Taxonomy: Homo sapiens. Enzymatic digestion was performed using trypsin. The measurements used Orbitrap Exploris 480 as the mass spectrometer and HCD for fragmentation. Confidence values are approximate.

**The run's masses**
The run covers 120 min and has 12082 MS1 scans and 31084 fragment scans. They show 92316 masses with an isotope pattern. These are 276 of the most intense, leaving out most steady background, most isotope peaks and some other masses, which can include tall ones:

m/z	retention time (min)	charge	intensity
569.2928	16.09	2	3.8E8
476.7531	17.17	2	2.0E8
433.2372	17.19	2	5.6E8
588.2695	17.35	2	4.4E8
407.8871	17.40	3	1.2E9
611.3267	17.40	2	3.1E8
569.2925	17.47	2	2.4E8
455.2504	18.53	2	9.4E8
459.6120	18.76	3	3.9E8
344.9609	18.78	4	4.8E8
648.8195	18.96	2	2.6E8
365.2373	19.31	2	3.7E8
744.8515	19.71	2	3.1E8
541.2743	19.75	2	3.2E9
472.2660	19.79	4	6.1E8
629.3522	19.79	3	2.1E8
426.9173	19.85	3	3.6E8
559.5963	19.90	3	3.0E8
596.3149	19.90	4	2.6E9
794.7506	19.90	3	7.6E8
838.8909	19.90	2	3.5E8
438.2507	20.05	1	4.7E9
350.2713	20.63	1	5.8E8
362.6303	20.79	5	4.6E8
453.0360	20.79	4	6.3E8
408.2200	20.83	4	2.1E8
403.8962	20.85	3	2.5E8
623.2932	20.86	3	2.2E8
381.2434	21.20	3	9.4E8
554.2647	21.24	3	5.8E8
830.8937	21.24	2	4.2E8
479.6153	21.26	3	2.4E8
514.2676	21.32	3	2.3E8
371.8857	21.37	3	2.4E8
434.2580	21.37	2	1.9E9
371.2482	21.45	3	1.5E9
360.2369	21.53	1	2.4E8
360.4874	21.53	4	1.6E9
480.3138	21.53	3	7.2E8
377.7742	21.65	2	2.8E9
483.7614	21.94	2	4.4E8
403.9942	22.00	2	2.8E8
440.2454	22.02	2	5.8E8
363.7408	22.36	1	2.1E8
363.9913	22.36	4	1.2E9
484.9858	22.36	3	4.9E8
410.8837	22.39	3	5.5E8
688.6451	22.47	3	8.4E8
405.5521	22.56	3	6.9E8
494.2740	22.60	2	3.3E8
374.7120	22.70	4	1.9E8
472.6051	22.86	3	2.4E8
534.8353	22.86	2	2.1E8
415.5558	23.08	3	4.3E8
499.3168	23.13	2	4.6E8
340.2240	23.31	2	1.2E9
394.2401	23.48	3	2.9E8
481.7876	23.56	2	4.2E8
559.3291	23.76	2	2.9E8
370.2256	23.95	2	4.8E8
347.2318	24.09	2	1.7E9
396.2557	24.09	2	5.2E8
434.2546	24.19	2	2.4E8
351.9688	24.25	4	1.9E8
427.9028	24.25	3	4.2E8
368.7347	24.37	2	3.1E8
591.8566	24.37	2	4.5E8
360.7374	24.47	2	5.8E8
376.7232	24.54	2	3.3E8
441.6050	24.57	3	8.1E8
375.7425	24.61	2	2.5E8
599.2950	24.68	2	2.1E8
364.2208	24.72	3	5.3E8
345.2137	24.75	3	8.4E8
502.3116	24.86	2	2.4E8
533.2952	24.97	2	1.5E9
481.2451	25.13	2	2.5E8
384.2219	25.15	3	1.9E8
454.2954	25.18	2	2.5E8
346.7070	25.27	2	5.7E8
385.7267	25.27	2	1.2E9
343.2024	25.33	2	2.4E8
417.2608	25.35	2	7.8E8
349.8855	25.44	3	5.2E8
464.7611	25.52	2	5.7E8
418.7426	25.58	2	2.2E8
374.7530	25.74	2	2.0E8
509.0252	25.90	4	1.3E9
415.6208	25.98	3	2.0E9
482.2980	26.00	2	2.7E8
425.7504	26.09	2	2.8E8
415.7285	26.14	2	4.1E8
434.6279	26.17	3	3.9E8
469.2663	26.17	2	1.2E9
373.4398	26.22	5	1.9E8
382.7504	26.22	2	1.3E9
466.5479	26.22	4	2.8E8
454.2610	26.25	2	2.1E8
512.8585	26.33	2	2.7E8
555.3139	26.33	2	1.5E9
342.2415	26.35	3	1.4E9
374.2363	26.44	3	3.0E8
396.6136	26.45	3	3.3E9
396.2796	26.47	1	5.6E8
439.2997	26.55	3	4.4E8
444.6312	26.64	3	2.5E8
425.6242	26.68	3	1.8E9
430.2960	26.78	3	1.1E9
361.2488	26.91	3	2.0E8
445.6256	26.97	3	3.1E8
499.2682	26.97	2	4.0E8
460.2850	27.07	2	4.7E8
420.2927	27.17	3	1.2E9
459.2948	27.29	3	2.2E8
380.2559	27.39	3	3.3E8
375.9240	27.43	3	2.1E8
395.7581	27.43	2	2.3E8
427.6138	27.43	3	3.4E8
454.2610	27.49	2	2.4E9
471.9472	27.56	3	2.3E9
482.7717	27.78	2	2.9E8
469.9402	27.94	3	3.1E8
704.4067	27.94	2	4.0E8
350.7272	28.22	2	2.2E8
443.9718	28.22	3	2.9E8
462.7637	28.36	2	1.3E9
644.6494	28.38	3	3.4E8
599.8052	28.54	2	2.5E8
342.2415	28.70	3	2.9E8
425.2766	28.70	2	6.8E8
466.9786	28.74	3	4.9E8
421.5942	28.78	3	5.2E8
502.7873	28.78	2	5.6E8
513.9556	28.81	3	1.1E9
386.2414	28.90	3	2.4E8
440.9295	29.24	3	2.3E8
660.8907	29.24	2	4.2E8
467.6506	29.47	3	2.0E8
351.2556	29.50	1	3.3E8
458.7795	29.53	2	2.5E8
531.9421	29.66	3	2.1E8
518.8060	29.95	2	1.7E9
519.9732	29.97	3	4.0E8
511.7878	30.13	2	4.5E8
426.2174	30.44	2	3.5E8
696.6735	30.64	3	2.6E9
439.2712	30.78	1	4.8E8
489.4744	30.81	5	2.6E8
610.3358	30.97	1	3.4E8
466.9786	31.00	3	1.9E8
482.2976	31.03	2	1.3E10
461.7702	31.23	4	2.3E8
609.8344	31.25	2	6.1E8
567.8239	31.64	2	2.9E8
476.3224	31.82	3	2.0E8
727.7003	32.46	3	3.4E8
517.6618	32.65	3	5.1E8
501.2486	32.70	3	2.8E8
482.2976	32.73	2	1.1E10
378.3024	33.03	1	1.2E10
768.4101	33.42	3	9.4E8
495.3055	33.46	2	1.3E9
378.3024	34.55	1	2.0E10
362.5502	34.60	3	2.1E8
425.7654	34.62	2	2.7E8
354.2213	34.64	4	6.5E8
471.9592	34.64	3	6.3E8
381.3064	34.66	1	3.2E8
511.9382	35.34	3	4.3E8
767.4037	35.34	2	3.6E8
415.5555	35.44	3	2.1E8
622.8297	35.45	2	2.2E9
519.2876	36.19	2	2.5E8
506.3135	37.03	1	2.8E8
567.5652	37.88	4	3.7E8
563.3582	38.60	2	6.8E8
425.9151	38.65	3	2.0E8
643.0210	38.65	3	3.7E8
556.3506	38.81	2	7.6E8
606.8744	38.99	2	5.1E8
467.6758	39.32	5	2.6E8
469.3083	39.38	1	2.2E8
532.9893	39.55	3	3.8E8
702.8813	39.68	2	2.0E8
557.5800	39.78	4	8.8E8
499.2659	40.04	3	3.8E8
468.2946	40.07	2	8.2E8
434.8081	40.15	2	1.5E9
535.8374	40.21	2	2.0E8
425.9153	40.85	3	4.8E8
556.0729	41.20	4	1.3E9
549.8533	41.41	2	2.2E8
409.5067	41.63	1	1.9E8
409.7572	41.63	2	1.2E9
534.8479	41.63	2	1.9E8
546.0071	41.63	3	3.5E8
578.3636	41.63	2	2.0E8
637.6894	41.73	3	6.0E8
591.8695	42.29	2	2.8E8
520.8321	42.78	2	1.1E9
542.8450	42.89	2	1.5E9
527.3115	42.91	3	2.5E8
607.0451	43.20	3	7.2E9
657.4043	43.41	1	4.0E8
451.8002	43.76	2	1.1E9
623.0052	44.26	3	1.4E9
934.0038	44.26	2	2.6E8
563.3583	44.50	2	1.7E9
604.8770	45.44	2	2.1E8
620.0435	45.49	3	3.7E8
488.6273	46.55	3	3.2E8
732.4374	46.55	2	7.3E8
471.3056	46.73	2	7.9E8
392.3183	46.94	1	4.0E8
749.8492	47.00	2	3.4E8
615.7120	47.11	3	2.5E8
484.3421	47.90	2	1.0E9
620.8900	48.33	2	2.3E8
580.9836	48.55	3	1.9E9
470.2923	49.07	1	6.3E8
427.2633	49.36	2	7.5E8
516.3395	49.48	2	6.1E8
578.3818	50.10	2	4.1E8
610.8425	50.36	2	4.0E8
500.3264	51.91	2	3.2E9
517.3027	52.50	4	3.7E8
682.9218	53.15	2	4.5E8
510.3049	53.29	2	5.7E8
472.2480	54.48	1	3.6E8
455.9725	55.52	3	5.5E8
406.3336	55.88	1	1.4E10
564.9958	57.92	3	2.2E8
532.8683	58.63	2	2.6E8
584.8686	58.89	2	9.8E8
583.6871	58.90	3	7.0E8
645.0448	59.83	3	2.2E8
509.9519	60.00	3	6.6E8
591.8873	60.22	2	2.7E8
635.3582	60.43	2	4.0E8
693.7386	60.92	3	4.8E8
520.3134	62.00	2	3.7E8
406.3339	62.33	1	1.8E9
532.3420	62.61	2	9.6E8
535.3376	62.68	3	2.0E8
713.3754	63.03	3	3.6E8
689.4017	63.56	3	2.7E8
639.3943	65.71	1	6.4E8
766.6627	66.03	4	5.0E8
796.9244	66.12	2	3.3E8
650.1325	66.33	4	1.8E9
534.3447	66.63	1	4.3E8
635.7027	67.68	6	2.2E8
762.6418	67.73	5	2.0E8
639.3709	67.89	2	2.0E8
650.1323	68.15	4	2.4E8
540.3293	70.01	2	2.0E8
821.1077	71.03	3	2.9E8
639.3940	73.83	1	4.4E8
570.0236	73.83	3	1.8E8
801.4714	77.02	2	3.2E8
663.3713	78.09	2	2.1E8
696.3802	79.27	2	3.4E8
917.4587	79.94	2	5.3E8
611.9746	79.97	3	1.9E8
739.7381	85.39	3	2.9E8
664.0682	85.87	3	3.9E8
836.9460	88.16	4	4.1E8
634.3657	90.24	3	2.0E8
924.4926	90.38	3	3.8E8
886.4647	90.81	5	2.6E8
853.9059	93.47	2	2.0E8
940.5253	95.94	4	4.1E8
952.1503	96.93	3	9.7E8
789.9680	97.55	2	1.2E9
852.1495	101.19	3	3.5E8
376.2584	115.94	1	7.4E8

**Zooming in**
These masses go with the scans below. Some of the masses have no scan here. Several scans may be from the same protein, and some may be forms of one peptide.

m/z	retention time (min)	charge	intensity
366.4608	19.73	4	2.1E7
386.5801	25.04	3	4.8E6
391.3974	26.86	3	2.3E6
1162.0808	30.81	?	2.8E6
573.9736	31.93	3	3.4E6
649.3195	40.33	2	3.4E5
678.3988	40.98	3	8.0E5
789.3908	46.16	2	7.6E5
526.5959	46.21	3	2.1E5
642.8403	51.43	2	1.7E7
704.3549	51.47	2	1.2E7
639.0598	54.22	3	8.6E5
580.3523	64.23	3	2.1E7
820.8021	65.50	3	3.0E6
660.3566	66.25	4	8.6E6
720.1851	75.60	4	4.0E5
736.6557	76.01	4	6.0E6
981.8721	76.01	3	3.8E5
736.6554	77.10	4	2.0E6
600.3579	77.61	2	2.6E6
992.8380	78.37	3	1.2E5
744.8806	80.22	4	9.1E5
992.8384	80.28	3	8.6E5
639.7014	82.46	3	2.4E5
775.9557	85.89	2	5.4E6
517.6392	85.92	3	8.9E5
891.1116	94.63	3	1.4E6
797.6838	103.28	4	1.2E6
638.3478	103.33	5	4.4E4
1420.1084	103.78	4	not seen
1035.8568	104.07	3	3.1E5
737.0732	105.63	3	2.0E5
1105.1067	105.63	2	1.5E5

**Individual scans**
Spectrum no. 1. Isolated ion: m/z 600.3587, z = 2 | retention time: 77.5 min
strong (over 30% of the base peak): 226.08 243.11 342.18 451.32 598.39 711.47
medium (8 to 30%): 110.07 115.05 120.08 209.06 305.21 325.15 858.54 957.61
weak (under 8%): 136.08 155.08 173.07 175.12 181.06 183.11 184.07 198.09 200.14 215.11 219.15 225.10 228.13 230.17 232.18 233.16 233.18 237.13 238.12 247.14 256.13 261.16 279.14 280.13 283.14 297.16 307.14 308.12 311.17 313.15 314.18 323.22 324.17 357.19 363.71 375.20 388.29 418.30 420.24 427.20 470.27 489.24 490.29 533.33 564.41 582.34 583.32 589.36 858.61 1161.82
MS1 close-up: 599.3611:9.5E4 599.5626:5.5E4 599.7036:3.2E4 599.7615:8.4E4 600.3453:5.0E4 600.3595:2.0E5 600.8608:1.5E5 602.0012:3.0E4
Explained peaks:
m/z 451.32: y1 +K[TMTpro]
m/z 598.39: y2 +F
m/z 711.47: y3 +L
m/z 858.54: y4 +F
m/z 957.61: y5 +V
m/z 243.11: b2 +NQ
m/z 342.18: b3 +V
m/z 489.24: b4 +F
m/z 225.10: b2-H2O
m/z 226.08: b2-NH3
m/z 324.17: b3-H2O
m/z 325.15: b3-NH3
m/z 215.11: a2
m/z 314.18: a3
m/z 200.14: internal QV-CO
m/z 219.15: internal VF-CO
m/z 228.13: internal QV
m/z 233.16: internal FL-CO
m/z 247.14: internal VF
m/z 261.16: internal FL
m/z 375.20: internal QVF
m/z 120.08: imm(F)
m/z 305.21: intact tag
Sequence: NQVFLFK[TMTpro]
Reliability: high
Source protein: Macrophage metalloelastase (MMP12, P39900)

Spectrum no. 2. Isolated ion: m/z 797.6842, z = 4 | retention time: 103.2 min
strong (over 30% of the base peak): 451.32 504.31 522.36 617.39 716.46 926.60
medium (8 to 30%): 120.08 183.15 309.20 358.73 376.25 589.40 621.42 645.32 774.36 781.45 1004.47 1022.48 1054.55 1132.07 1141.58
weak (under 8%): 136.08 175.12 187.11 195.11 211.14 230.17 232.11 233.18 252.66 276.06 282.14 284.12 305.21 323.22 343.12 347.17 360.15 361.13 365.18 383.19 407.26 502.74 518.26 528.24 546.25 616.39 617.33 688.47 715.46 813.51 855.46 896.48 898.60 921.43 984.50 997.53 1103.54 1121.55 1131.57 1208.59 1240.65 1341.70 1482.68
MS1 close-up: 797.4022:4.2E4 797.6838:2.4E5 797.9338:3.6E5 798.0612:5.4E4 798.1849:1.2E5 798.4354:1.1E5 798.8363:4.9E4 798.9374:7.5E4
Explained peaks:
m/z 451.32: y1 +K[TMTpro]
m/z 522.36: y2 +A
m/z 621.42: y3 +V
m/z 781.45: y4 +C[Carbamidomethyl]
m/z 896.48: y5 +D
m/z 997.53: y6 +T
m/z 1054.55: y7 +G
m/z 1141.58: y8 +S
m/z 1240.65: y9 +V
m/z 1341.70: y10 +T
m/z 1131.57: y18^2
m/z 376.25: b1 +[TMTpro]-A
m/z 504.31: b2 +Q
m/z 617.39: b3 +L
m/z 716.46: b4 +V
m/z 813.51: b5 +P
m/z 926.60: b6 +L
m/z 589.40: a3
m/z 688.47: a4
m/z 898.60: a6
m/z 183.15: internal PL-CO
m/z 187.11: internal VS
m/z 195.11: internal PP
m/z 211.14: internal PL
m/z 276.06: internal DC[Carbamidomethyl]
m/z 282.14: internal PPS
m/z 361.13: internal SGTD
m/z 383.19: internal PPST
m/z 546.25: internal PPSTY
m/z 645.32: internal PPSTYV
m/z 120.08: imm(F)
m/z 136.08: imm(Y)
m/z 305.21: intact tag
m/z 1132.07: y18^2+i
Sequence: [TMTpro]-AQLVPLPPSTYVEFTVSGTDC[Carbamidomethyl]VAK[TMTpro]
Reliability: high
Source protein: Alpha-2-HS-glycoprotein (AHSG, P02765)

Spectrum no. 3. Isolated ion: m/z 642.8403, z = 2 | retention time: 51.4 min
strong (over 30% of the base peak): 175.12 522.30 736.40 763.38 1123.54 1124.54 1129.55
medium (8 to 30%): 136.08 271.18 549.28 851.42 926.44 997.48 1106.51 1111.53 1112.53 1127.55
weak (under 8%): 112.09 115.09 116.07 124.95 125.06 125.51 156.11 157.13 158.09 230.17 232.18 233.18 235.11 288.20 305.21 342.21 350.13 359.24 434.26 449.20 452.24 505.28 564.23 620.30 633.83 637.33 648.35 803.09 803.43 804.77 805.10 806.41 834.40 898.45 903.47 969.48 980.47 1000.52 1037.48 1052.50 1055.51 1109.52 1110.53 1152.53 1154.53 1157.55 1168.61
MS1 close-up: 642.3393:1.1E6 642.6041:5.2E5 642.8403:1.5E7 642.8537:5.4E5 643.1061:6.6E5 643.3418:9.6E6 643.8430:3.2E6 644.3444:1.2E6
Explained peaks:
m/z 175.12: y1 +R
m/z 288.20: y2 +I
m/z 359.24: y3 +A
m/z 522.30: y4 +Y
m/z 637.33: y5 +D
m/z 736.40: y6 +V
m/z 851.42: y7 +D
m/z 434.26: b1 +[TMTpro]-E
m/z 549.28: b2 +D
m/z 648.35: b3 +V
m/z 763.38: b4 +D
m/z 926.44: b5 +Y
m/z 997.48: b6 +A
m/z 158.09: y1-NH3
m/z 271.18: y2-NH3
m/z 342.21: y3-NH3
m/z 505.28: y4-NH3
m/z 620.30: y5-NH3
m/z 834.40: y7-NH3
m/z 898.45: a5
m/z 969.48: a6
m/z 633.83: parent-H2O^2
m/z 235.11: internal YA
m/z 350.13: internal DYA
m/z 449.20: internal VDYA
m/z 112.09: imm(R-NH3)
m/z 136.08: imm(Y)
m/z 305.21: intact tag
Sequence: [TMTpro]-EDVDYAIR
Reliability: high
Source protein: Macrophage metalloelastase (MMP12, P39900)

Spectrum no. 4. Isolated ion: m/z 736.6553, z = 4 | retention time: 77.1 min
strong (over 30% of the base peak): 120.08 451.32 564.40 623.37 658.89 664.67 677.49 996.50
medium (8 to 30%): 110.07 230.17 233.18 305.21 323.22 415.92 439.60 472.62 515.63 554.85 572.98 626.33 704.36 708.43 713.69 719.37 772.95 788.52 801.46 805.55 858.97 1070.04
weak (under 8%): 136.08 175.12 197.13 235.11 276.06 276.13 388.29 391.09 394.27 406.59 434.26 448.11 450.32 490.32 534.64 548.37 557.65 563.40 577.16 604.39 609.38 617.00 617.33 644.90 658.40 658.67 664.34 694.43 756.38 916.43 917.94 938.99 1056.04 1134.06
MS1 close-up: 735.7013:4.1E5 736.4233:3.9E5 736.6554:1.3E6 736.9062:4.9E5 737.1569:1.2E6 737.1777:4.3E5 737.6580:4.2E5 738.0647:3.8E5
Explained peaks:
m/z 451.32: y1 +K[TMTpro]
m/z 564.40: y2 +L
m/z 677.49: y3 +L
m/z 805.55: y4 +Q
m/z 434.26: b1 +[TMTpro]-Q[Deamidated]
m/z 490.32: b3^2 +LK[TMTpro]
m/z 554.85: b4^2 +E
m/z 623.37: b5^2 +H
m/z 415.92: b5^3
m/z 658.89: b6^2 +A
m/z 439.60: b6^3
m/z 708.43: b7^2 +V
m/z 472.62: b7^3
m/z 772.95: b8^2 +E
m/z 515.63: b8^3
m/z 801.46: b9^2 +G
m/z 534.64: b9^3
m/z 858.97: b10^2 +D
m/z 572.98: b10^3
m/z 938.99: b11^2 +C[Carbamidomethyl]
m/z 626.33: b11^3
m/z 996.50: b12^2 +D
m/z 664.67: b12^3
m/z 1070.04: b13^2 +F
m/z 713.69: b13^3
m/z 1134.06: b14^2 +Q
m/z 756.38: b14^3
m/z 788.52: y4-NH3
m/z 276.06: internal DC[Carbamidomethyl]
m/z 276.13: internal FQ
m/z 391.09: internal DC[Carbamidomethyl]D
m/z 448.11: internal GDC[Carbamidomethyl]D
m/z 110.07: imm(H)
m/z 120.08: imm(F)
m/z 305.21: intact tag
Sequence: [TMTpro]-Q[Deamidated]LK[TMTpro]EHAVEGDC[Carbamidomethyl]DFQLLK[TMTpro]
Reliability: high
Source protein: Alpha-2-HS-glycoprotein (AHSG, P02765)

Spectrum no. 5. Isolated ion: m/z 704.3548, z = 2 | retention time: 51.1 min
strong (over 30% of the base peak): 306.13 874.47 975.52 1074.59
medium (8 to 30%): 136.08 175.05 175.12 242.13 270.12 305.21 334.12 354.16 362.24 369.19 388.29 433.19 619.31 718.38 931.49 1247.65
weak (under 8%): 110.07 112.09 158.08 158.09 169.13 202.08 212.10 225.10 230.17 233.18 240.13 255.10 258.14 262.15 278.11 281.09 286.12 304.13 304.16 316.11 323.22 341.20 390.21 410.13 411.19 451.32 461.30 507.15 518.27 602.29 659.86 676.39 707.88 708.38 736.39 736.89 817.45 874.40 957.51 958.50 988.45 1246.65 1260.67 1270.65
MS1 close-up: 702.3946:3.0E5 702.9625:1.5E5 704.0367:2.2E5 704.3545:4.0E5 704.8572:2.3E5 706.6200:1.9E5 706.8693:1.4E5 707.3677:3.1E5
Explained peaks: no assignments
Sequence: no confident match

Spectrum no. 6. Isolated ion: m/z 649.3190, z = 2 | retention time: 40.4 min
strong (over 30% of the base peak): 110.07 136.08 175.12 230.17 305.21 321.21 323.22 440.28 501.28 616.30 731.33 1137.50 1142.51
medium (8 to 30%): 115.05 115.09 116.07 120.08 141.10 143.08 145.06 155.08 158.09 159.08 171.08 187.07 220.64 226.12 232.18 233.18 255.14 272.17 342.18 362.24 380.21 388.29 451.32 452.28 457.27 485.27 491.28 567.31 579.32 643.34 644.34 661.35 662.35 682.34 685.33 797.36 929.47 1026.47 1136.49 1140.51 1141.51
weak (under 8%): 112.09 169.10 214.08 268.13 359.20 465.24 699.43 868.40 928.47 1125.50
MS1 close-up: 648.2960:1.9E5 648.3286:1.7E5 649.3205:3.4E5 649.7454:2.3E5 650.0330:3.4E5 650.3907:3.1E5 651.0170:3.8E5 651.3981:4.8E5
Explained peaks:
m/z 175.12: y1 +R
m/z 272.17: y2 +P
m/z 359.20: y3 +S
m/z 501.28: y5 +AA
m/z 616.30: y6 +D
m/z 731.33: y7 +N[Deamidated]
m/z 452.28: b1 +[TMTpro]-F
m/z 567.31: b2 +D
m/z 682.34: b3 +N[Deamidated]
m/z 797.36: b4 +D
m/z 868.40: b5 +A
m/z 1026.47: b7 +AS
m/z 158.09: y1-NH3
m/z 255.14: y2-NH3
m/z 342.18: y3-NH3
m/z 112.09: imm(R-NH3)
m/z 120.08: imm(F)
m/z 305.21: intact tag
Sequence: [TMTpro]-FDN[Deamidated]DAASPR
Reliability: high
Source protein: HLA class I histocompatibility antigen, alpha chain E (HLA-E, P13747)

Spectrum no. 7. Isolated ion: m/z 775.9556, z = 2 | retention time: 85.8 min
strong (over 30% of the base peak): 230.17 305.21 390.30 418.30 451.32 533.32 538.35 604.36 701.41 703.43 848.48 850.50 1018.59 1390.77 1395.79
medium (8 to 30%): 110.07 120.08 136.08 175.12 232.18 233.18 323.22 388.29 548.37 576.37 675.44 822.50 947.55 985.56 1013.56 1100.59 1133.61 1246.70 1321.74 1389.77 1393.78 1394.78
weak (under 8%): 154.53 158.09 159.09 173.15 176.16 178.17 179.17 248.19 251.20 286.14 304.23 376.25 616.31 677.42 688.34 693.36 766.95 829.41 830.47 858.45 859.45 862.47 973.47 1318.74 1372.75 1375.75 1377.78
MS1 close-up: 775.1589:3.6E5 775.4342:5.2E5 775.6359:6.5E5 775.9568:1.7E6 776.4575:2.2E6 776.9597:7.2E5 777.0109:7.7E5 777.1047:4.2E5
Explained peaks:
m/z 451.32: y1 +K[TMTpro]
m/z 538.35: y2 +S
m/z 701.41: y3 +Y
m/z 848.48: y4 +F
m/z 947.55: y5 +V
m/z 1018.59: y6 +A
m/z 1133.61: y7 +D
m/z 418.30: b1 +[TMTpro]-I
m/z 533.32: b2 +D
m/z 604.36: b3 +A
m/z 703.43: b4 +V
m/z 850.50: b5 +F
m/z 1013.56: b6 +Y
m/z 1100.59: b7 +S
m/z 830.47: y4-H2O
m/z 390.30: a1
m/z 576.37: a3
m/z 675.44: a4
m/z 822.50: a5
m/z 985.56: a6
m/z 766.95: parent-H2O^2
m/z 286.14: internal DAV
m/z 120.08: imm(F)
m/z 136.08: imm(Y)
m/z 305.21: intact tag
Sequence: [TMTpro]-IDAVFYSK[TMTpro]
Reliability: high
Source protein: Macrophage metalloelastase (MMP12, P39900)

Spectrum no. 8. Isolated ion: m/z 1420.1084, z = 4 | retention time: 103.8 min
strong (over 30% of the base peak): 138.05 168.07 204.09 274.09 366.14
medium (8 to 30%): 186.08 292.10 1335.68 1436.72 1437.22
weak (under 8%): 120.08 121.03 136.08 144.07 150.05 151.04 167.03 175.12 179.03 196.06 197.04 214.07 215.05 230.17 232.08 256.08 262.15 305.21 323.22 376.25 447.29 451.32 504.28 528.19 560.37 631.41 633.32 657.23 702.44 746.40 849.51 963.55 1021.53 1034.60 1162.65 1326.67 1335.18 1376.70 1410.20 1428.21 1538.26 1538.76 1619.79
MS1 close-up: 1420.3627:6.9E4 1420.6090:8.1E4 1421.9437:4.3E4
Explained peaks:
m/z 175.12: y1 +R
m/z 262.15: y2 +S
m/z 504.28: y4 +EI
m/z 633.32: y5 +E
m/z 746.40: y6 +L
m/z 1021.53: y8 +FQ
m/z 376.25: b1 +[TMTpro]-A
m/z 447.29: b2 +A
m/z 560.37: b3 +L
m/z 631.41: b4 +A
m/z 702.44: b5 +A
m/z 849.51: b6 +F
m/z 963.55: b7 +N
m/z 1034.60: b8 +A
m/z 1162.65: b9 +Q
m/z 138.05: ox HexNAc fragment
m/z 144.07: ox HexNAc fragment
m/z 168.07: ox HexNAc-2H2O
m/z 186.08: ox HexNAc-H2O
m/z 204.09: ox HexNAc
m/z 274.09: ox NeuAc-H2O
m/z 292.10: ox NeuAc
m/z 366.14: ox HexHexNAc
m/z 528.19: ox Hex2HexNAc
m/z 657.23: ox HexHexNAcNeuAc
m/z 1335.18: Y0^2
m/z 1436.72: Y1^2
m/z 1538.26: Y2^2
m/z 120.08: imm(F)
m/z 305.21: intact tag
m/z 1335.68: Y0^2+i
m/z 1437.22: Y1^2+i
m/z 1538.76: Y2^2+i
Sequence: [TMTpro]-AALAAFNAQNNGSNFQLEEISR carrying about 3008 Da of N-glycan of unsettled composition
Reliability: fairly high
Source protein: Alpha-2-HS-glycoprotein (AHSG, P02765)

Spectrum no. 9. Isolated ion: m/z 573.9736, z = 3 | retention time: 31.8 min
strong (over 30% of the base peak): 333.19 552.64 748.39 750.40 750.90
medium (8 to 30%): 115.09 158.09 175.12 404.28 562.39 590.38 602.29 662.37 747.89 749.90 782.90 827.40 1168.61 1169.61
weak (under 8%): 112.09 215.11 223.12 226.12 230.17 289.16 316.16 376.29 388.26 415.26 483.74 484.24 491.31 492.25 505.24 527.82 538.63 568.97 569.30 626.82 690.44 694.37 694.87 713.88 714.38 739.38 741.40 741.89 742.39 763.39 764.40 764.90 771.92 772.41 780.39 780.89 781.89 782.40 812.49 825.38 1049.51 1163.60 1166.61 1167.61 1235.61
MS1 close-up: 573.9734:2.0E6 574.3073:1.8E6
Explained peaks:
m/z 175.12: y1 +R
m/z 333.19: y3 +TG
m/z 602.29: y6 +PGD
m/z 827.40: y8 +PQ
m/z 492.25: y9^2 +R
m/z 404.28: b1 +[TMTpro]-V
m/z 491.31: b2 +S
m/z 590.38: b3 +V
m/z 694.37: b10^2
m/z 158.09: y1-NH3
m/z 215.11: y2-NH3
m/z 316.16: y3-NH3
m/z 483.74: y9-NH3^2
m/z 764.40: b12-H2O^2
m/z 376.29: a1
m/z 562.39: a3
m/z 552.64: parent-CH4SO^3
m/z 112.09: imm(R-NH3)
m/z 484.24: y9-NH3^2+i
m/z 694.87: b10^2+i
m/z 764.90: b12-H2O^2+i
Sequence: [TMTpro]-VSVM[Oxidation]RPQPGDTGR
Reliability: high
Source protein: Anthrax toxin receptor 1 (ANTXR1, Q9H6X2)

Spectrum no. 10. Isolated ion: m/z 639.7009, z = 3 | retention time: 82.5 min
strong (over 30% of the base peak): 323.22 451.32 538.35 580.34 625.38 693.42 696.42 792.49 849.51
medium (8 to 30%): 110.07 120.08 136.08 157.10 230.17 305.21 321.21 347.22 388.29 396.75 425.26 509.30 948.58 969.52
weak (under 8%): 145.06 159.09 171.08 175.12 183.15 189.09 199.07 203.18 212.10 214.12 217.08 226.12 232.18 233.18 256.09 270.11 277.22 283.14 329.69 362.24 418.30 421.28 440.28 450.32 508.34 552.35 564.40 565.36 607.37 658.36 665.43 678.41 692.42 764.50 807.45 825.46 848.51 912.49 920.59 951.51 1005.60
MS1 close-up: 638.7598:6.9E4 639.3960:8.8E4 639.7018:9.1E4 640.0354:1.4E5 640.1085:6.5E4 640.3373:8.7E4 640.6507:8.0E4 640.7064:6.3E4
Explained peaks:
m/z 451.32: y1 +K[TMTpro]
m/z 538.35: y2 +S
m/z 625.38: y3 +S
m/z 696.42: y4 +A
m/z 825.46: y5 +E
m/z 912.49: y6 +S
m/z 969.52: y7 +G
m/z 362.24: b1 +[TMTpro]-G
m/z 509.30: b2 +F
m/z 580.34: b3 +A
m/z 693.42: b4 +L
m/z 792.49: b5 +V
m/z 849.51: b6 +G
m/z 948.58: b7 +V
m/z 1005.60: b8 +G
m/z 607.37: y3-H2O
m/z 678.41: y4-H2O
m/z 807.45: y5-H2O
m/z 951.51: y7-H2O
m/z 552.35: a3
m/z 665.43: a4
m/z 764.50: a5
m/z 920.59: a7
m/z 145.06: internal GS
m/z 157.10: internal VG
m/z 189.09: internal SE-CO
m/z 199.07: internal SE-H2O
m/z 214.12: internal GVG
m/z 217.08: internal SE
m/z 120.08: imm(F)
m/z 305.21: intact tag
Sequence: [TMTpro]-GFALVGVGSEASSK[TMTpro]
Reliability: high
Source protein: Cleavage and polyadenylation specificity factor subunit 6 (CPSF6, Q16630)

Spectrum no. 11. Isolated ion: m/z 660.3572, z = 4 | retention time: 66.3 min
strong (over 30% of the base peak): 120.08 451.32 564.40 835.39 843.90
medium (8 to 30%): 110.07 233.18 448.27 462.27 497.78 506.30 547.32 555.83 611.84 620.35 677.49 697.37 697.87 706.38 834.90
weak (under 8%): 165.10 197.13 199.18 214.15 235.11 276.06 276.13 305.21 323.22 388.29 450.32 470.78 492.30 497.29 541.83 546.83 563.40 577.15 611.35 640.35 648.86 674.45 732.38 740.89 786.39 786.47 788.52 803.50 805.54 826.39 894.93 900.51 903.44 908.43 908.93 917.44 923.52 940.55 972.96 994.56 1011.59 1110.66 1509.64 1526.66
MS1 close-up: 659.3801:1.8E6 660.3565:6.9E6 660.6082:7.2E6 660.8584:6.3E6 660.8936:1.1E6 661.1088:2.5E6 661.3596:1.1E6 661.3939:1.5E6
Compared with scan 4, the neutral mass is about 305.19 Da lighter. The peaks in common include that scan's y1, y2, y3 and y4. Moved by the same mass, divided by the ion's charge: that scan's b5^2 to 470.78, b6^2 to 506.30, b7^2 to 555.83, b8^2 to 620.35, b9^2 to 648.86.
Explained peaks:
m/z 451.32: y1 +K[TMTpro]
m/z 564.40: y2 +L
m/z 677.49: y3 +L
m/z 805.54: y4 +Q
m/z 674.45: b3 +QLK[TMTpro]
m/z 803.50: b4 +E
m/z 940.55: b5 +H
m/z 470.78: b5^2
m/z 1011.59: b6 +A
m/z 506.30: b6^2
m/z 1110.66: b7 +V
m/z 555.83: b7^2
m/z 620.35: b8^2 +E
m/z 648.86: b9^2 +G
m/z 706.38: b10^2 +D
m/z 786.39: b11^2 +C[Carbamidomethyl]
m/z 843.90: b12^2 +D
m/z 917.44: b13^2 +F
m/z 788.52: y4-NH3
m/z 786.47: b4-NH3
m/z 923.52: b5-NH3
m/z 462.27: b5-NH3^2
m/z 994.56: b6-NH3
m/z 497.29: b6-H2O^2
m/z 497.78: b6-NH3^2
m/z 546.83: b7-H2O^2
m/z 547.32: b7-NH3^2
m/z 611.35: b8-H2O^2
m/z 611.84: b8-NH3^2
m/z 640.35: b9-NH3^2
m/z 697.37: b10-H2O^2
m/z 697.87: b10-NH3^2
m/z 834.90: b12-H2O^2
m/z 835.39: b12-NH3^2
m/z 908.43: b13-H2O^2
m/z 908.93: b13-NH3^2
m/z 972.96: b14-NH3^2
m/z 214.15: a2
m/z 276.06: internal DC[Carbamidomethyl]
m/z 276.13: internal FQ
m/z 110.07: imm(H)
m/z 120.08: imm(F)
m/z 305.21: intact tag
Sequence: QLK[TMTpro]EHAVEGDC[Carbamidomethyl]DFQLLK[TMTpro]
Reliability: high
Source protein: Alpha-2-HS-glycoprotein (AHSG, P02765)

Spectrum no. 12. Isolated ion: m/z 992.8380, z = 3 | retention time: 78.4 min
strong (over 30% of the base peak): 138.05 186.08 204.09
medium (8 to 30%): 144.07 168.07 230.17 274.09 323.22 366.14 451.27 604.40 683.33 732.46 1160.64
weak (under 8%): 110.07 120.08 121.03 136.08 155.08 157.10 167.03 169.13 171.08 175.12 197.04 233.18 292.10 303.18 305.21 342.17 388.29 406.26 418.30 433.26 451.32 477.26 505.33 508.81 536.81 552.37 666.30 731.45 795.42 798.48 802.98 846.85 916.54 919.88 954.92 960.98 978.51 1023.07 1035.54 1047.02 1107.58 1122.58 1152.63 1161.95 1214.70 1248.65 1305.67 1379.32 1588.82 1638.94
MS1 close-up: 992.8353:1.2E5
Explained peaks:
m/z 175.12: y1 +R
m/z 683.33: y6
m/z 342.17: y6^2
m/z 978.51: y9 +PVV
m/z 1035.54: y10 +G
m/z 1248.65: y13 +AAA
m/z 1305.67: y14 +G
m/z 1588.82: y17 +PSV
m/z 406.26: b1 +[TMTpro]-T
m/z 505.33: b2 +V
m/z 604.40: b3 +V
m/z 732.46: b4 +Q
m/z 916.54: b6 +PS
m/z 1214.70: b10
m/z 666.30: y6-NH3
m/z 138.05: ox HexNAc fragment
m/z 144.07: ox HexNAc fragment
m/z 168.07: ox HexNAc-2H2O
m/z 186.08: ox HexNAc-H2O
m/z 204.09: ox HexNAc
m/z 274.09: ox NeuAc-H2O
m/z 292.10: ox NeuAc
m/z 366.14: ox HexHexNAc
m/z 1160.64: Y0^2
m/z 155.08: internal GP
m/z 157.10: internal VG
m/z 305.21: intact tag
Sequence: [TMTpro]-TVVQPSVGAAAGPVVPPC[Carbamidomethyl]PGR, carrying O-linked sugar of composition HexNAc1Hex1NeuAc1 (+656.228 Da) at an undetermined site
Reliability: fairly high
Source protein: Alpha-2-HS-glycoprotein (AHSG, P02765)

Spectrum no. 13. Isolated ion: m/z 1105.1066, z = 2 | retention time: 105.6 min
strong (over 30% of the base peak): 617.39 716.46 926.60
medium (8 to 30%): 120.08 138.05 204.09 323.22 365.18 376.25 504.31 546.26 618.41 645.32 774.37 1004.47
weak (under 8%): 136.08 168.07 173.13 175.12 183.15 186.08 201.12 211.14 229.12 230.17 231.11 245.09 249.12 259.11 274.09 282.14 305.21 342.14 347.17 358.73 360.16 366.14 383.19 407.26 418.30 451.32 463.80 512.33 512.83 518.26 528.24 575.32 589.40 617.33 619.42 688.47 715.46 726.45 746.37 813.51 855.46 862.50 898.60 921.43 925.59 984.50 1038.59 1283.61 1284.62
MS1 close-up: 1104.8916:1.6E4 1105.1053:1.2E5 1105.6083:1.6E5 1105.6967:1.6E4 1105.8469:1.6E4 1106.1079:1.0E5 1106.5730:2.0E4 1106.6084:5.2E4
Against scan 2, the neutral mass is about 978.51 Da lighter. The peaks in common include scan 2's b1, b2, b3, b4, b5 and b6.
Explained peaks:
m/z 1283.61: y12
m/z 376.25: b1 +[TMTpro]-A
m/z 504.31: b2 +Q
m/z 617.39: b3 +L
m/z 716.46: b4 +V
m/z 813.51: b5 +P
m/z 926.60: b6 +L
m/z 589.40: a3
m/z 688.47: a4
m/z 898.60: a6
m/z 173.13: internal TV-CO
m/z 183.15: internal PL-CO
m/z 201.12: internal TV
m/z 211.14: internal PL
m/z 229.12: internal VE
m/z 231.11: internal FT-H2O
m/z 249.12: internal FT
m/z 282.14: internal PPS
m/z 383.19: internal PPST
m/z 546.26: internal PPSTY
m/z 645.32: internal PPSTYV
m/z 120.08: imm(F)
m/z 136.08: imm(Y)
m/z 305.21: intact tag
m/z 1284.62: y12+i
Sequence: [TMTpro]-AQLVPLPPSTYVEFTVSG
Reliability: fairly high
Source protein: Alpha-2-HS-glycoprotein (AHSG, P02765)

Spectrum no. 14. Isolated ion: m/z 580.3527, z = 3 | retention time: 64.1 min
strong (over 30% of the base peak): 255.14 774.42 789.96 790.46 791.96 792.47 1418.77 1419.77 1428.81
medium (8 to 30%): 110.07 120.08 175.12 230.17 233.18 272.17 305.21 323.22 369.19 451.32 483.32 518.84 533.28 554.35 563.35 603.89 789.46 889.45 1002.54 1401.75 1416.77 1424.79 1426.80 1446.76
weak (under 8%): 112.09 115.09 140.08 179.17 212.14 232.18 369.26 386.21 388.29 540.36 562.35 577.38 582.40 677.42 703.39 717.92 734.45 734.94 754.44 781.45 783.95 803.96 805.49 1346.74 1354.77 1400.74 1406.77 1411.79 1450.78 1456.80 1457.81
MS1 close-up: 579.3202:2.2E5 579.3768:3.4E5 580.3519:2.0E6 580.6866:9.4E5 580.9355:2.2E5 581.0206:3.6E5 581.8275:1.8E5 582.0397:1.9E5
Explained peaks:
m/z 175.12: y1 +R
m/z 272.17: y2 +P
m/z 386.21: y3 +N
m/z 533.28: y4 +F
m/z 703.39: y6 +AV
m/z 774.42: y7 +A
m/z 889.45: y8 +D
m/z 1002.54: y9 +I
m/z 369.26: b1^2 +[TMTpro]-K[TMTpro]
m/z 483.32: b3^2 +ID
m/z 518.84: b4^2 +A
m/z 554.35: b5^2 +A
m/z 603.89: b6^2 +V
m/z 677.42: b7^2 +F
m/z 734.45: b8^2 +N
m/z 255.14: y2-NH3
m/z 369.19: y3-NH3
m/z 112.09: imm(R-NH3)
m/z 120.08: imm(F)
m/z 305.21: intact tag
m/z 734.94: b8^2+i
Sequence: [TMTpro]-K[TMTpro]IDAAVFNPR
Reliability: high
Source protein: Macrophage metalloelastase (MMP12, P39900)

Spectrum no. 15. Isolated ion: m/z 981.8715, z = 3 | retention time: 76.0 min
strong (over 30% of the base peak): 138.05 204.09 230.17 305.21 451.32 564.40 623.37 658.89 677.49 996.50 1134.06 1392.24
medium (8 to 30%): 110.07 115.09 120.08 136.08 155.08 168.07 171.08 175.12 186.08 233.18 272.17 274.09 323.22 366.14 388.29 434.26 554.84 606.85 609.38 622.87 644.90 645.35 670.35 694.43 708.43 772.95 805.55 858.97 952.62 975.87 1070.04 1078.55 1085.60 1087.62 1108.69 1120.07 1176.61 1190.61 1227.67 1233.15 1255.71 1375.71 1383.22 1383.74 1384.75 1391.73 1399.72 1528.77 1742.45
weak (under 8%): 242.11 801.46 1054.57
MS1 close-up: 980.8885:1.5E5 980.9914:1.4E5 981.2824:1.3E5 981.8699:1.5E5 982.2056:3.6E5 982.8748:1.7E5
Same neutral mass as scan 4, at another charge. Shared peaks include that scan's b10^2, b12^2, b13^2, b14^2, y1, y2, y3 and y4.
Explained peaks:
m/z 451.32: y1 +K[TMTpro]
m/z 564.40: y2 +L
m/z 677.49: y3 +L
m/z 805.55: y4 +Q
m/z 952.62: y5 +F
m/z 1227.67: y7 +C[Carbamidomethyl]D
m/z 1399.72: y9 +GD
m/z 1528.77: y10 +E
m/z 434.26: b1 +[TMTpro]-Q[Deamidated]
m/z 1108.69: b4 +LK[TMTpro]E
m/z 554.84: b4^2
m/z 623.37: b5^2 +H
m/z 658.89: b6^2 +A
m/z 708.43: b7^2 +V
m/z 772.95: b8^2 +E
m/z 801.46: b9^2 +G
m/z 858.97: b10^2 +D
m/z 996.50: b12^2 +C[Carbamidomethyl]D
m/z 1070.04: b13^2 +F
m/z 1134.06: b14^2 +Q
m/z 1190.61: b15^2 +L
m/z 975.87: parent-H2O^3
m/z 110.07: imm(H)
m/z 120.08: imm(F)
m/z 305.21: intact tag
Sequence: [TMTpro]-Q[Deamidated]LK[TMTpro]EHAVEGDC[Carbamidomethyl]DFQLLK[TMTpro]
Reliability: high
Source protein: Alpha-2-HS-glycoprotein (AHSG, P02765)

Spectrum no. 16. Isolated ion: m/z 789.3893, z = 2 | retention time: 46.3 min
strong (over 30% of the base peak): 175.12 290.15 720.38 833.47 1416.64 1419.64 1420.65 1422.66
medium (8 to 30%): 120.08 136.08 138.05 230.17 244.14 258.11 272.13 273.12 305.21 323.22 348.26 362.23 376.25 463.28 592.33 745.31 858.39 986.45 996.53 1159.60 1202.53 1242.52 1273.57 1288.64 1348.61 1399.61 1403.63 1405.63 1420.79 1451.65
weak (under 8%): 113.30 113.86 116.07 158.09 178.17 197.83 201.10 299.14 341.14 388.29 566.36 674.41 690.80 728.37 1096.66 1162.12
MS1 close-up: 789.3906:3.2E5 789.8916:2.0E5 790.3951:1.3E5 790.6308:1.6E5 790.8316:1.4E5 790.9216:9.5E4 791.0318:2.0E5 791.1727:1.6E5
Explained peaks:
m/z 175.12: y1 +R
m/z 290.15: y2 +N[Deamidated]
m/z 745.31: y5 +YYE
m/z 858.39: y6 +I
m/z 986.45: y7 +Q
m/z 1202.53: y9 +SE
m/z 376.25: b1 +[TMTpro]-A
m/z 463.28: b2 +S
m/z 592.33: b3 +E
m/z 720.38: b4 +Q
m/z 833.47: b5 +I
m/z 996.53: b6 +Y
m/z 1159.60: b7 +Y
m/z 1288.64: b8 +E
m/z 158.09: y1-NH3
m/z 272.13: y2-H2O
m/z 273.12: y2-NH3
m/z 348.26: a1
m/z 258.11: internal EQ
m/z 136.08: imm(Y)
m/z 305.21: intact tag
Sequence: [TMTpro]-ASEQIYYEN[Deamidated]R
Reliability: high
Source protein: Anthrax toxin receptor 1 (ANTXR1, Q9H6X2)

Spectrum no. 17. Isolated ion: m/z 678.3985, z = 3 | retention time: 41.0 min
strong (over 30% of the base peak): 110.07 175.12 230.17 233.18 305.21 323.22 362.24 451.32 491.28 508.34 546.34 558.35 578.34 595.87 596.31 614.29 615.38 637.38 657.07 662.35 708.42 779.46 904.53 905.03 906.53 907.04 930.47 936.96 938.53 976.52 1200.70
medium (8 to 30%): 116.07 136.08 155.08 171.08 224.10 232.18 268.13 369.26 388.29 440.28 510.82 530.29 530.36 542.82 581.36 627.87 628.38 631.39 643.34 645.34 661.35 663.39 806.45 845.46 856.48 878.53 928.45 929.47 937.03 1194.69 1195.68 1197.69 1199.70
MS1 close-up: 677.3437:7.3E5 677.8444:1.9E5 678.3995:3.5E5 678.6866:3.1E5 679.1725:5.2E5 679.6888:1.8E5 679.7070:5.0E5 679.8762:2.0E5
Explained peaks:
m/z 451.32: y1 +K[TMTpro]
m/z 508.34: y2 +G
m/z 637.38: y3 +Q[Deamidated]
m/z 708.42: y4 +A
m/z 779.46: y5 +A
m/z 878.53: y6 +V
m/z 369.26: b1^2 +[TMTpro]-K[TMTpro]
m/z 542.82: b4^2 +AM[Oxidation]E
m/z 578.34: b5^2 +A
m/z 627.87: b6^2 +V
m/z 663.39: b7^2 +A
m/z 657.07: parent-CH4SO^3
m/z 305.21: intact tag
Sequence: [TMTpro]-K[TMTpro]AM[Oxidation]EAVAAQ[Deamidated]GK[TMTpro]
Reliability: high
Source protein: Phosphoglycerate mutase 1 (PGAM1, P18669) (or a close relative)

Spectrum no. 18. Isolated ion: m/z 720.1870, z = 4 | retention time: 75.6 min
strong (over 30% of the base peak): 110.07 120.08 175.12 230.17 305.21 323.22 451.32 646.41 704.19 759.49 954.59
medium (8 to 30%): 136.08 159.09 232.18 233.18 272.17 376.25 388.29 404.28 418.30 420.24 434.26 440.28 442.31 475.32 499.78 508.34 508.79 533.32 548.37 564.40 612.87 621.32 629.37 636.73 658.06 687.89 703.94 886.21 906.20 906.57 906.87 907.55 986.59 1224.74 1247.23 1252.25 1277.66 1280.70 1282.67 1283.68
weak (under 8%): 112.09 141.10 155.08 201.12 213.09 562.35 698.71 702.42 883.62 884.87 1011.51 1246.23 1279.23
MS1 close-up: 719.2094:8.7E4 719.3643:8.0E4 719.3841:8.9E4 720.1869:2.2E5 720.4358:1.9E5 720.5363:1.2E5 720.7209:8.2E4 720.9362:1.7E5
Explained peaks:
m/z 451.32: y1 +K[TMTpro]
m/z 883.62: y2 +K[TMTpro]
m/z 442.31: y2^2
m/z 1224.74: y5 +PED
m/z 612.87: y5^2
m/z 986.59: y9^2
m/z 658.06: y9^3
m/z 434.26: b1 +[TMTpro]-E
m/z 533.32: b2 +V
m/z 646.41: b3 +L
m/z 759.49: b4 +L
m/z 906.57: b5 +F
m/z 954.59: y9-CH4SO^2
m/z 704.19: parent-CH4SO^4
m/z 120.08: imm(F)
m/z 305.21: intact tag
Sequence: [TMTpro]-EVLLFPAM[Oxidation]K[TMTpro]PEDK[TMTpro]K[TMTpro]
Reliability: high
Source protein: Lysine--tRNA ligase (KARS1, Q15046)

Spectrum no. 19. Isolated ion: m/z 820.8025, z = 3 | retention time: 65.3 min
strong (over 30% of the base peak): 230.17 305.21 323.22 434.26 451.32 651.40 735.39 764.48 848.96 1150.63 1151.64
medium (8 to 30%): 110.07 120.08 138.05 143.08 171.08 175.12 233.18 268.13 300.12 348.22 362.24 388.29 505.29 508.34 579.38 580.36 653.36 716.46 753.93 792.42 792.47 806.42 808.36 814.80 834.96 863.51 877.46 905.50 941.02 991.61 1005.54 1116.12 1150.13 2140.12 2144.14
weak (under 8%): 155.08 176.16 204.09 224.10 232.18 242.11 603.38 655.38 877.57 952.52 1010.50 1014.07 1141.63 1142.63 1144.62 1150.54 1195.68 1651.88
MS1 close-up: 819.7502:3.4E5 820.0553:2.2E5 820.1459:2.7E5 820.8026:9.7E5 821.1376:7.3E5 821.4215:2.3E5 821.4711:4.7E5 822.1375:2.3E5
Explained peaks:
m/z 451.32: y1 +K[TMTpro]
m/z 580.36: y2 +E
m/z 651.40: y3 +A
m/z 764.48: y4 +L
m/z 877.57: y5 +L
m/z 991.61: y6 +N
m/z 1151.64: y7 +C[Carbamidomethyl]
m/z 792.47: y8^2 +K[TMTpro]
m/z 863.51: y10^2 +AA
m/z 1014.07: y13^2 +ATE
m/z 434.26: b1 +[TMTpro]-E
m/z 505.29: b2 +A
m/z 735.39: b4 +TE
m/z 806.42: b5 +A
m/z 877.46: b6 +A
m/z 655.38: b7^2 +K[TMTpro]
m/z 792.42: b9^2 +C[Carbamidomethyl]N
m/z 848.96: b10^2 +L
m/z 905.50: b11^2 +L
m/z 941.02: b12^2 +A
m/z 1005.54: b13^2 +E
m/z 814.80: parent-H2O^3
m/z 143.08: internal AA
m/z 305.21: intact tag
Sequence: [TMTpro]-EATEAAK[TMTpro]C[Carbamidomethyl]NLLAEK[TMTpro]
Reliability: high
Source protein: Alpha-2-HS-glycoprotein (AHSG, P02765)

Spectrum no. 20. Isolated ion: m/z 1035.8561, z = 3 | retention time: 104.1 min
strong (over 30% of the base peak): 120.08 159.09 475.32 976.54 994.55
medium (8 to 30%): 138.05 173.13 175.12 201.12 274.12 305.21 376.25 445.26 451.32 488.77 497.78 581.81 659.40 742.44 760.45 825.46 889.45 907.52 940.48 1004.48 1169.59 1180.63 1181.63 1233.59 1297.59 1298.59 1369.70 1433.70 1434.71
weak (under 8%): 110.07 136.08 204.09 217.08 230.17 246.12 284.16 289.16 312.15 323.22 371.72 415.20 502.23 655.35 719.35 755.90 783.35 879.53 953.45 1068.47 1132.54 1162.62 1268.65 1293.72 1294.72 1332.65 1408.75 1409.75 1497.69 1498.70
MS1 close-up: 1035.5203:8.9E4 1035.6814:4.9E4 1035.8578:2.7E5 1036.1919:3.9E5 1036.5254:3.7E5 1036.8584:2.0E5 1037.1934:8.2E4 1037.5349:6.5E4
Explained peaks:
m/z 175.12: y1 +R
m/z 289.16: y2 +N
m/z 783.35: y6
m/z 953.45: y8 +GL
m/z 1297.59: y11 +TQD
m/z 1497.69: y13 +TV
m/z 376.25: b1 +[TMTpro]-A
m/z 475.32: b2 +V
m/z 659.40: b4 +PS
m/z 760.45: b5 +T
m/z 907.52: b6 +F
m/z 994.55: b7 +S
m/z 1180.63: b8 +W
m/z 1293.72: b9 +L
m/z 1408.75: b10 +D
m/z 719.35: y6-CH4SO
m/z 889.45: y8-CH4SO
m/z 1004.48: y9-CH4SO
m/z 1132.54: y10-CH4SO
m/z 1233.59: y11-CH4SO
m/z 1332.65: y12-CH4SO
m/z 1433.70: y13-CH4SO
m/z 742.44: b5-H2O
m/z 976.54: b7-H2O
m/z 1162.62: b8-H2O
m/z 879.53: a6
m/z 173.13: internal TV-CO
m/z 201.12: internal TV
m/z 217.08: internal DT
m/z 246.12: internal SW-CO
m/z 274.12: internal SW
m/z 284.16: internal VPS
m/z 415.20: internal WLD
m/z 502.23: internal SWLD
m/z 120.08: imm(F)
m/z 159.09: imm(W)
m/z 305.21: intact tag
m/z 1181.63: b8+i
m/z 1294.72: b9+i
m/z 1298.59: y11+i
m/z 1409.75: b10+i
m/z 1434.71: y13-CH4SO+i
m/z 1498.70: y13+i
Sequence: [TMTpro]-AVPSTFSWLDTVTVTQDGLSM[Oxidation]M[Oxidation]INR
Reliability: high
Source protein: Inter-alpha-trypsin inhibitor heavy chain H3 (ITIH3, Q06033)

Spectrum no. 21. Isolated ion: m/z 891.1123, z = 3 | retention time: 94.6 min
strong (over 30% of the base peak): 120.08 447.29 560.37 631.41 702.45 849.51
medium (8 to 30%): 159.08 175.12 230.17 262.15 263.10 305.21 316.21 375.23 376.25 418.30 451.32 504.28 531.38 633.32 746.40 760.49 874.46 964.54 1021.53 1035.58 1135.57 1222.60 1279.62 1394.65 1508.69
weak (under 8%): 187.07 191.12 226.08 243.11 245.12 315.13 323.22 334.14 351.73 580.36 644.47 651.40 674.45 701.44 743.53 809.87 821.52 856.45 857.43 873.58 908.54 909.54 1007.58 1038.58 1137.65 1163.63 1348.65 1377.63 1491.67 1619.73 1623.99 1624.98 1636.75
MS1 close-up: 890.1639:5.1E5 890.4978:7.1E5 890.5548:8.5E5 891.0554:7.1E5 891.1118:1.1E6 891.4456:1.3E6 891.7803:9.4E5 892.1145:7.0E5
Explained peaks:
m/z 175.12: y1 +R
m/z 262.15: y2 +S
m/z 375.23: y3 +I
m/z 504.28: y4 +E
m/z 633.32: y5 +E
m/z 746.40: y6 +L
m/z 874.46: y7 +Q
m/z 1021.53: y8 +F
m/z 1135.57: y9 +N
m/z 1222.60: y10 +S
m/z 1279.62: y11 +G
m/z 1394.65: y12 +N[Deamidated]
m/z 1508.69: y13 +N
m/z 1636.75: y14 +Q
m/z 376.25: b1 +[TMTpro]-A
m/z 447.29: b2 +A
m/z 560.37: b3 +L
m/z 631.41: b4 +A
m/z 702.45: b5 +A
m/z 849.51: b6 +F
m/z 964.54: b7 +N[Deamidated]
m/z 1035.58: b8 +A
m/z 1163.63: b9 +Q
m/z 245.12: y2-NH3
m/z 856.45: y7-H2O
m/z 857.43: y7-NH3
m/z 1377.63: y12-NH3
m/z 1491.67: y13-NH3
m/z 1619.73: y14-NH3
m/z 809.87: y14-H2O^2
m/z 674.45: a5
m/z 821.52: a6
m/z 1007.58: a8
m/z 159.08: internal N[Deamidated]A-CO
m/z 187.07: internal N[Deamidated]A
m/z 243.11: internal QN
m/z 263.10: internal FN[Deamidated]
m/z 315.13: internal N[Deamidated]AQ
m/z 334.14: internal AFN[Deamidated]
m/z 120.08: imm(F)
m/z 305.21: intact tag
Sequence: [TMTpro]-AALAAFN[Deamidated]AQNN[Deamidated]GSNFQLEEISR
Reliability: high
Source protein: Alpha-2-HS-glycoprotein (AHSG, P02765)

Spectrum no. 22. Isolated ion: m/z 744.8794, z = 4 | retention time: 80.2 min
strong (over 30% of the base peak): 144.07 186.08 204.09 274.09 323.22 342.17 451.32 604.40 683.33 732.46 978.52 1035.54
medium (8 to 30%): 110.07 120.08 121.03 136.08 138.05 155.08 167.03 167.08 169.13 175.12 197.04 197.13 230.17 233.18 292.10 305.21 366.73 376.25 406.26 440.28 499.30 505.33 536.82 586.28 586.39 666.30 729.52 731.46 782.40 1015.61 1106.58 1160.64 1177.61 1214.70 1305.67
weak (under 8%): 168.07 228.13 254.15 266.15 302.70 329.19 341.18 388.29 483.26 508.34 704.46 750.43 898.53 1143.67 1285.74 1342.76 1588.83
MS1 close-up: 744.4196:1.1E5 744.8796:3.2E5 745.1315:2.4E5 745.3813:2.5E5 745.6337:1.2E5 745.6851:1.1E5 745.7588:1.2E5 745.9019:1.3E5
Explained peaks:
m/z 175.12: y1 +R
m/z 329.19: y3 +PG
m/z 586.28: y5 +PC[Carbamidomethyl]
m/z 683.33: y6 +P
m/z 342.17: y6^2
m/z 782.40: y7 +V
m/z 978.52: y9 +PV
m/z 1035.54: y10 +G
m/z 1106.58: y11 +A
m/z 1177.61: y12 +A
m/z 1305.67: y14 +GA
m/z 1588.83: y17 +PSV
m/z 406.26: b1 +[TMTpro]-T
m/z 505.33: b2 +V
m/z 604.40: b3 +V
m/z 732.46: b4 +Q
m/z 1015.61: b7 +PSV
m/z 1143.67: b9 +GA
m/z 1214.70: b10 +A
m/z 1285.74: b11 +A
m/z 1342.76: b12 +G
m/z 666.30: y6-NH3
m/z 586.39: b3-H2O
m/z 898.53: b6-H2O
m/z 704.46: a4
m/z 138.05: ox HexNAc fragment
m/z 144.07: ox HexNAc fragment
m/z 168.07: ox HexNAc-2H2O
m/z 186.08: ox HexNAc-H2O
m/z 204.09: ox HexNAc
m/z 274.09: ox NeuAc-H2O
m/z 292.10: ox NeuAc
m/z 1160.64: Y0^2
m/z 155.08: internal GP
m/z 169.13: internal PV-CO
m/z 197.13: internal PV
m/z 228.13: internal VQ
m/z 254.15: internal GPV
m/z 341.18: internal PSVG
m/z 483.26: internal PSVGAA
m/z 305.21: intact tag
Sequence: [TMTpro]-TVVQPSVGAAAGPVVPPC[Carbamidomethyl]PGR and O-linked sugar of composition HexNAc1Hex1NeuAc1 (+656.228 Da), position not fixed by the fragments
Reliability: fairly high
Source protein: Alpha-2-HS-glycoprotein (AHSG, P02765)

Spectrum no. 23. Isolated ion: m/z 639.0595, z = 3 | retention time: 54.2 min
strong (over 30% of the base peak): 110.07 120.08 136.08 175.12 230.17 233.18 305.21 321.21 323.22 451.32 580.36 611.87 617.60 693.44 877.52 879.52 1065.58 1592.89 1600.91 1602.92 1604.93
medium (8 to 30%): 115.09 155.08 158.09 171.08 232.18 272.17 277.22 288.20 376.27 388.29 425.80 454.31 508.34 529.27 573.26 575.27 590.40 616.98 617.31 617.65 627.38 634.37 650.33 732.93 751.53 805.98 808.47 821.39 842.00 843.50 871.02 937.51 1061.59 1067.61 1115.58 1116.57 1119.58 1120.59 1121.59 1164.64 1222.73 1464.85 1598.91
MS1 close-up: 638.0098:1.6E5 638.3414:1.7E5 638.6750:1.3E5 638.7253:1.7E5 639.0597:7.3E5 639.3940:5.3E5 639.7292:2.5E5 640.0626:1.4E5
Explained peaks:
m/z 451.32: y1 +K[TMTpro]
m/z 580.36: y2 +Q[Deamidated]
m/z 693.44: y3 +L
m/z 808.47: y4 +D
m/z 937.51: y5 +E
m/z 1065.58: y6 +Q
m/z 425.80: b2^2 +[TMTpro]-K[TMTpro]L
m/z 1222.73: b5 +QED
m/z 611.87: b5^2
m/z 1464.85: b7 +LQ[Deamidated]
m/z 732.93: b7^2
m/z 305.21: intact tag
Sequence: [TMTpro]-K[TMTpro]LQEDLQ[Deamidated]K[TMTpro]
Reliability: high
Source protein: Signal-induced proliferation-associated protein 1 (SIPA1, Q96FS4)

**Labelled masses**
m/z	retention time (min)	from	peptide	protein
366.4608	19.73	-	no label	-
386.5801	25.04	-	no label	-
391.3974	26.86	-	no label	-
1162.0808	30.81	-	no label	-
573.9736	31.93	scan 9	[TMTpro]-VSVM[Oxidation]RPQPGDTGR	ANTXR1
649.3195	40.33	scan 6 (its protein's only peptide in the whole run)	[TMTpro]-FDN[Deamidated]DAASPR	HLA-E (rests on one peptide)
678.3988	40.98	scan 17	[TMTpro]-K[TMTpro]AM[Oxidation]EAVAAQ[Deamidated]GK[TMTpro]	PGAM1 (or a close relative)
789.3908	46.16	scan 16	[TMTpro]-ASEQIYYEN[Deamidated]R	ANTXR1
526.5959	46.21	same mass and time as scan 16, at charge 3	[TMTpro]-ASEQIYYEN[Deamidated]R	ANTXR1
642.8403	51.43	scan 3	[TMTpro]-EDVDYAIR	MMP12
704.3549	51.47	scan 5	no label	-
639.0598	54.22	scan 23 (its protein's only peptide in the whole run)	[TMTpro]-K[TMTpro]LQEDLQ[Deamidated]K[TMTpro]	SIPA1 (rests on one peptide)
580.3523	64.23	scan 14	[TMTpro]-K[TMTpro]IDAAVFNPR	MMP12
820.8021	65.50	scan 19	[TMTpro]-EATEAAK[TMTpro]C[Carbamidomethyl]NLLAEK[TMTpro]	AHSG
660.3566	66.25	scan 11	QLK[TMTpro]EHAVEGDC[Carbamidomethyl]DFQLLK[TMTpro]	AHSG
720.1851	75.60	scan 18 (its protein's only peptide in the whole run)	[TMTpro]-EVLLFPAM[Oxidation]K[TMTpro]PEDK[TMTpro]K[TMTpro]	KARS1 (rests on one peptide)
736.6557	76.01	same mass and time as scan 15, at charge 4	[TMTpro]-Q[Deamidated]LK[TMTpro]EHAVEGDC[Carbamidomethyl]DFQLLK[TMTpro]	AHSG
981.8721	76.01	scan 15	[TMTpro]-Q[Deamidated]LK[TMTpro]EHAVEGDC[Carbamidomethyl]DFQLLK[TMTpro]	AHSG
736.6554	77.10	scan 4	[TMTpro]-Q[Deamidated]LK[TMTpro]EHAVEGDC[Carbamidomethyl]DFQLLK[TMTpro]	AHSG
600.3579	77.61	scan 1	NQVFLFK[TMTpro]	MMP12
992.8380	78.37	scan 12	[TMTpro]-TVVQPSVGAAAGPVVPPC[Carbamidomethyl]PGR with O-linked sugar of composition HexNAc1Hex1NeuAc1 (+656.228 Da) (unlocalised)	AHSG
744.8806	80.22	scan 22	[TMTpro]-TVVQPSVGAAAGPVVPPC[Carbamidomethyl]PGR plus O-linked sugar of composition HexNAc1Hex1NeuAc1 (+656.228 Da), site not determined	AHSG
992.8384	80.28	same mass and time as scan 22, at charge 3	[TMTpro]-TVVQPSVGAAAGPVVPPC[Carbamidomethyl]PGR, carrying O-linked sugar of composition HexNAc1Hex1NeuAc1 (+656.228 Da) at an undetermined site	AHSG
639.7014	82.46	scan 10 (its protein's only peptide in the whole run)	[TMTpro]-GFALVGVGSEASSK[TMTpro]	CPSF6 (rests on one peptide)
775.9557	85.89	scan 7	[TMTpro]-IDAVFYSK[TMTpro]	MMP12
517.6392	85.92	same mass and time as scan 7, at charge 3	[TMTpro]-IDAVFYSK[TMTpro]	MMP12
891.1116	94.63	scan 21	[TMTpro]-AALAAFN[Deamidated]AQNN[Deamidated]GSNFQLEEISR	AHSG
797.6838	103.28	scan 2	[TMTpro]-AQLVPLPPSTYVEFTVSGTDC[Carbamidomethyl]VAK[TMTpro]	AHSG
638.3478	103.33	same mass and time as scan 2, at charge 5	[TMTpro]-AQLVPLPPSTYVEFTVSGTDC[Carbamidomethyl]VAK[TMTpro]	AHSG
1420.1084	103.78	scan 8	[TMTpro]-AALAAFNAQNNGSNFQLEEISR carrying about 3008 Da of N-glycan of unsettled composition	AHSG
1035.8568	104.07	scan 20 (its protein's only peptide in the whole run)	[TMTpro]-AVPSTFSWLDTVTVTQDGLSM[Oxidation]M[Oxidation]INR	ITIH3 (rests on one peptide)
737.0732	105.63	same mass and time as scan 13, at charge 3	[TMTpro]-AQLVPLPPSTYVEFTVSG	AHSG
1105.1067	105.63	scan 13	[TMTpro]-AQLVPLPPSTYVEFTVSG	AHSG

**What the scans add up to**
- Scans 1, 3, 7 and 14: 4 peptides of Macrophage metalloelastase (MMP12, P39900). These scans cover residues 128-135, 342-348, 379-388 and 429-436 of its 470 residues.
- Scans 2, 4, 8, 11, 12, 13, 15, 19, 21 and 22: 6 peptides of Alpha-2-HS-glycoprotein (AHSG, P02765). These scans cover residues 104-120, 166-225 and 341-361 of its 367 residues.
- Scans 9 and 16: 2 peptides of Anthrax toxin receptor 1 (ANTXR1, Q9H6X2). These scans cover residues 127-136 and 468-480 of its 564 residues.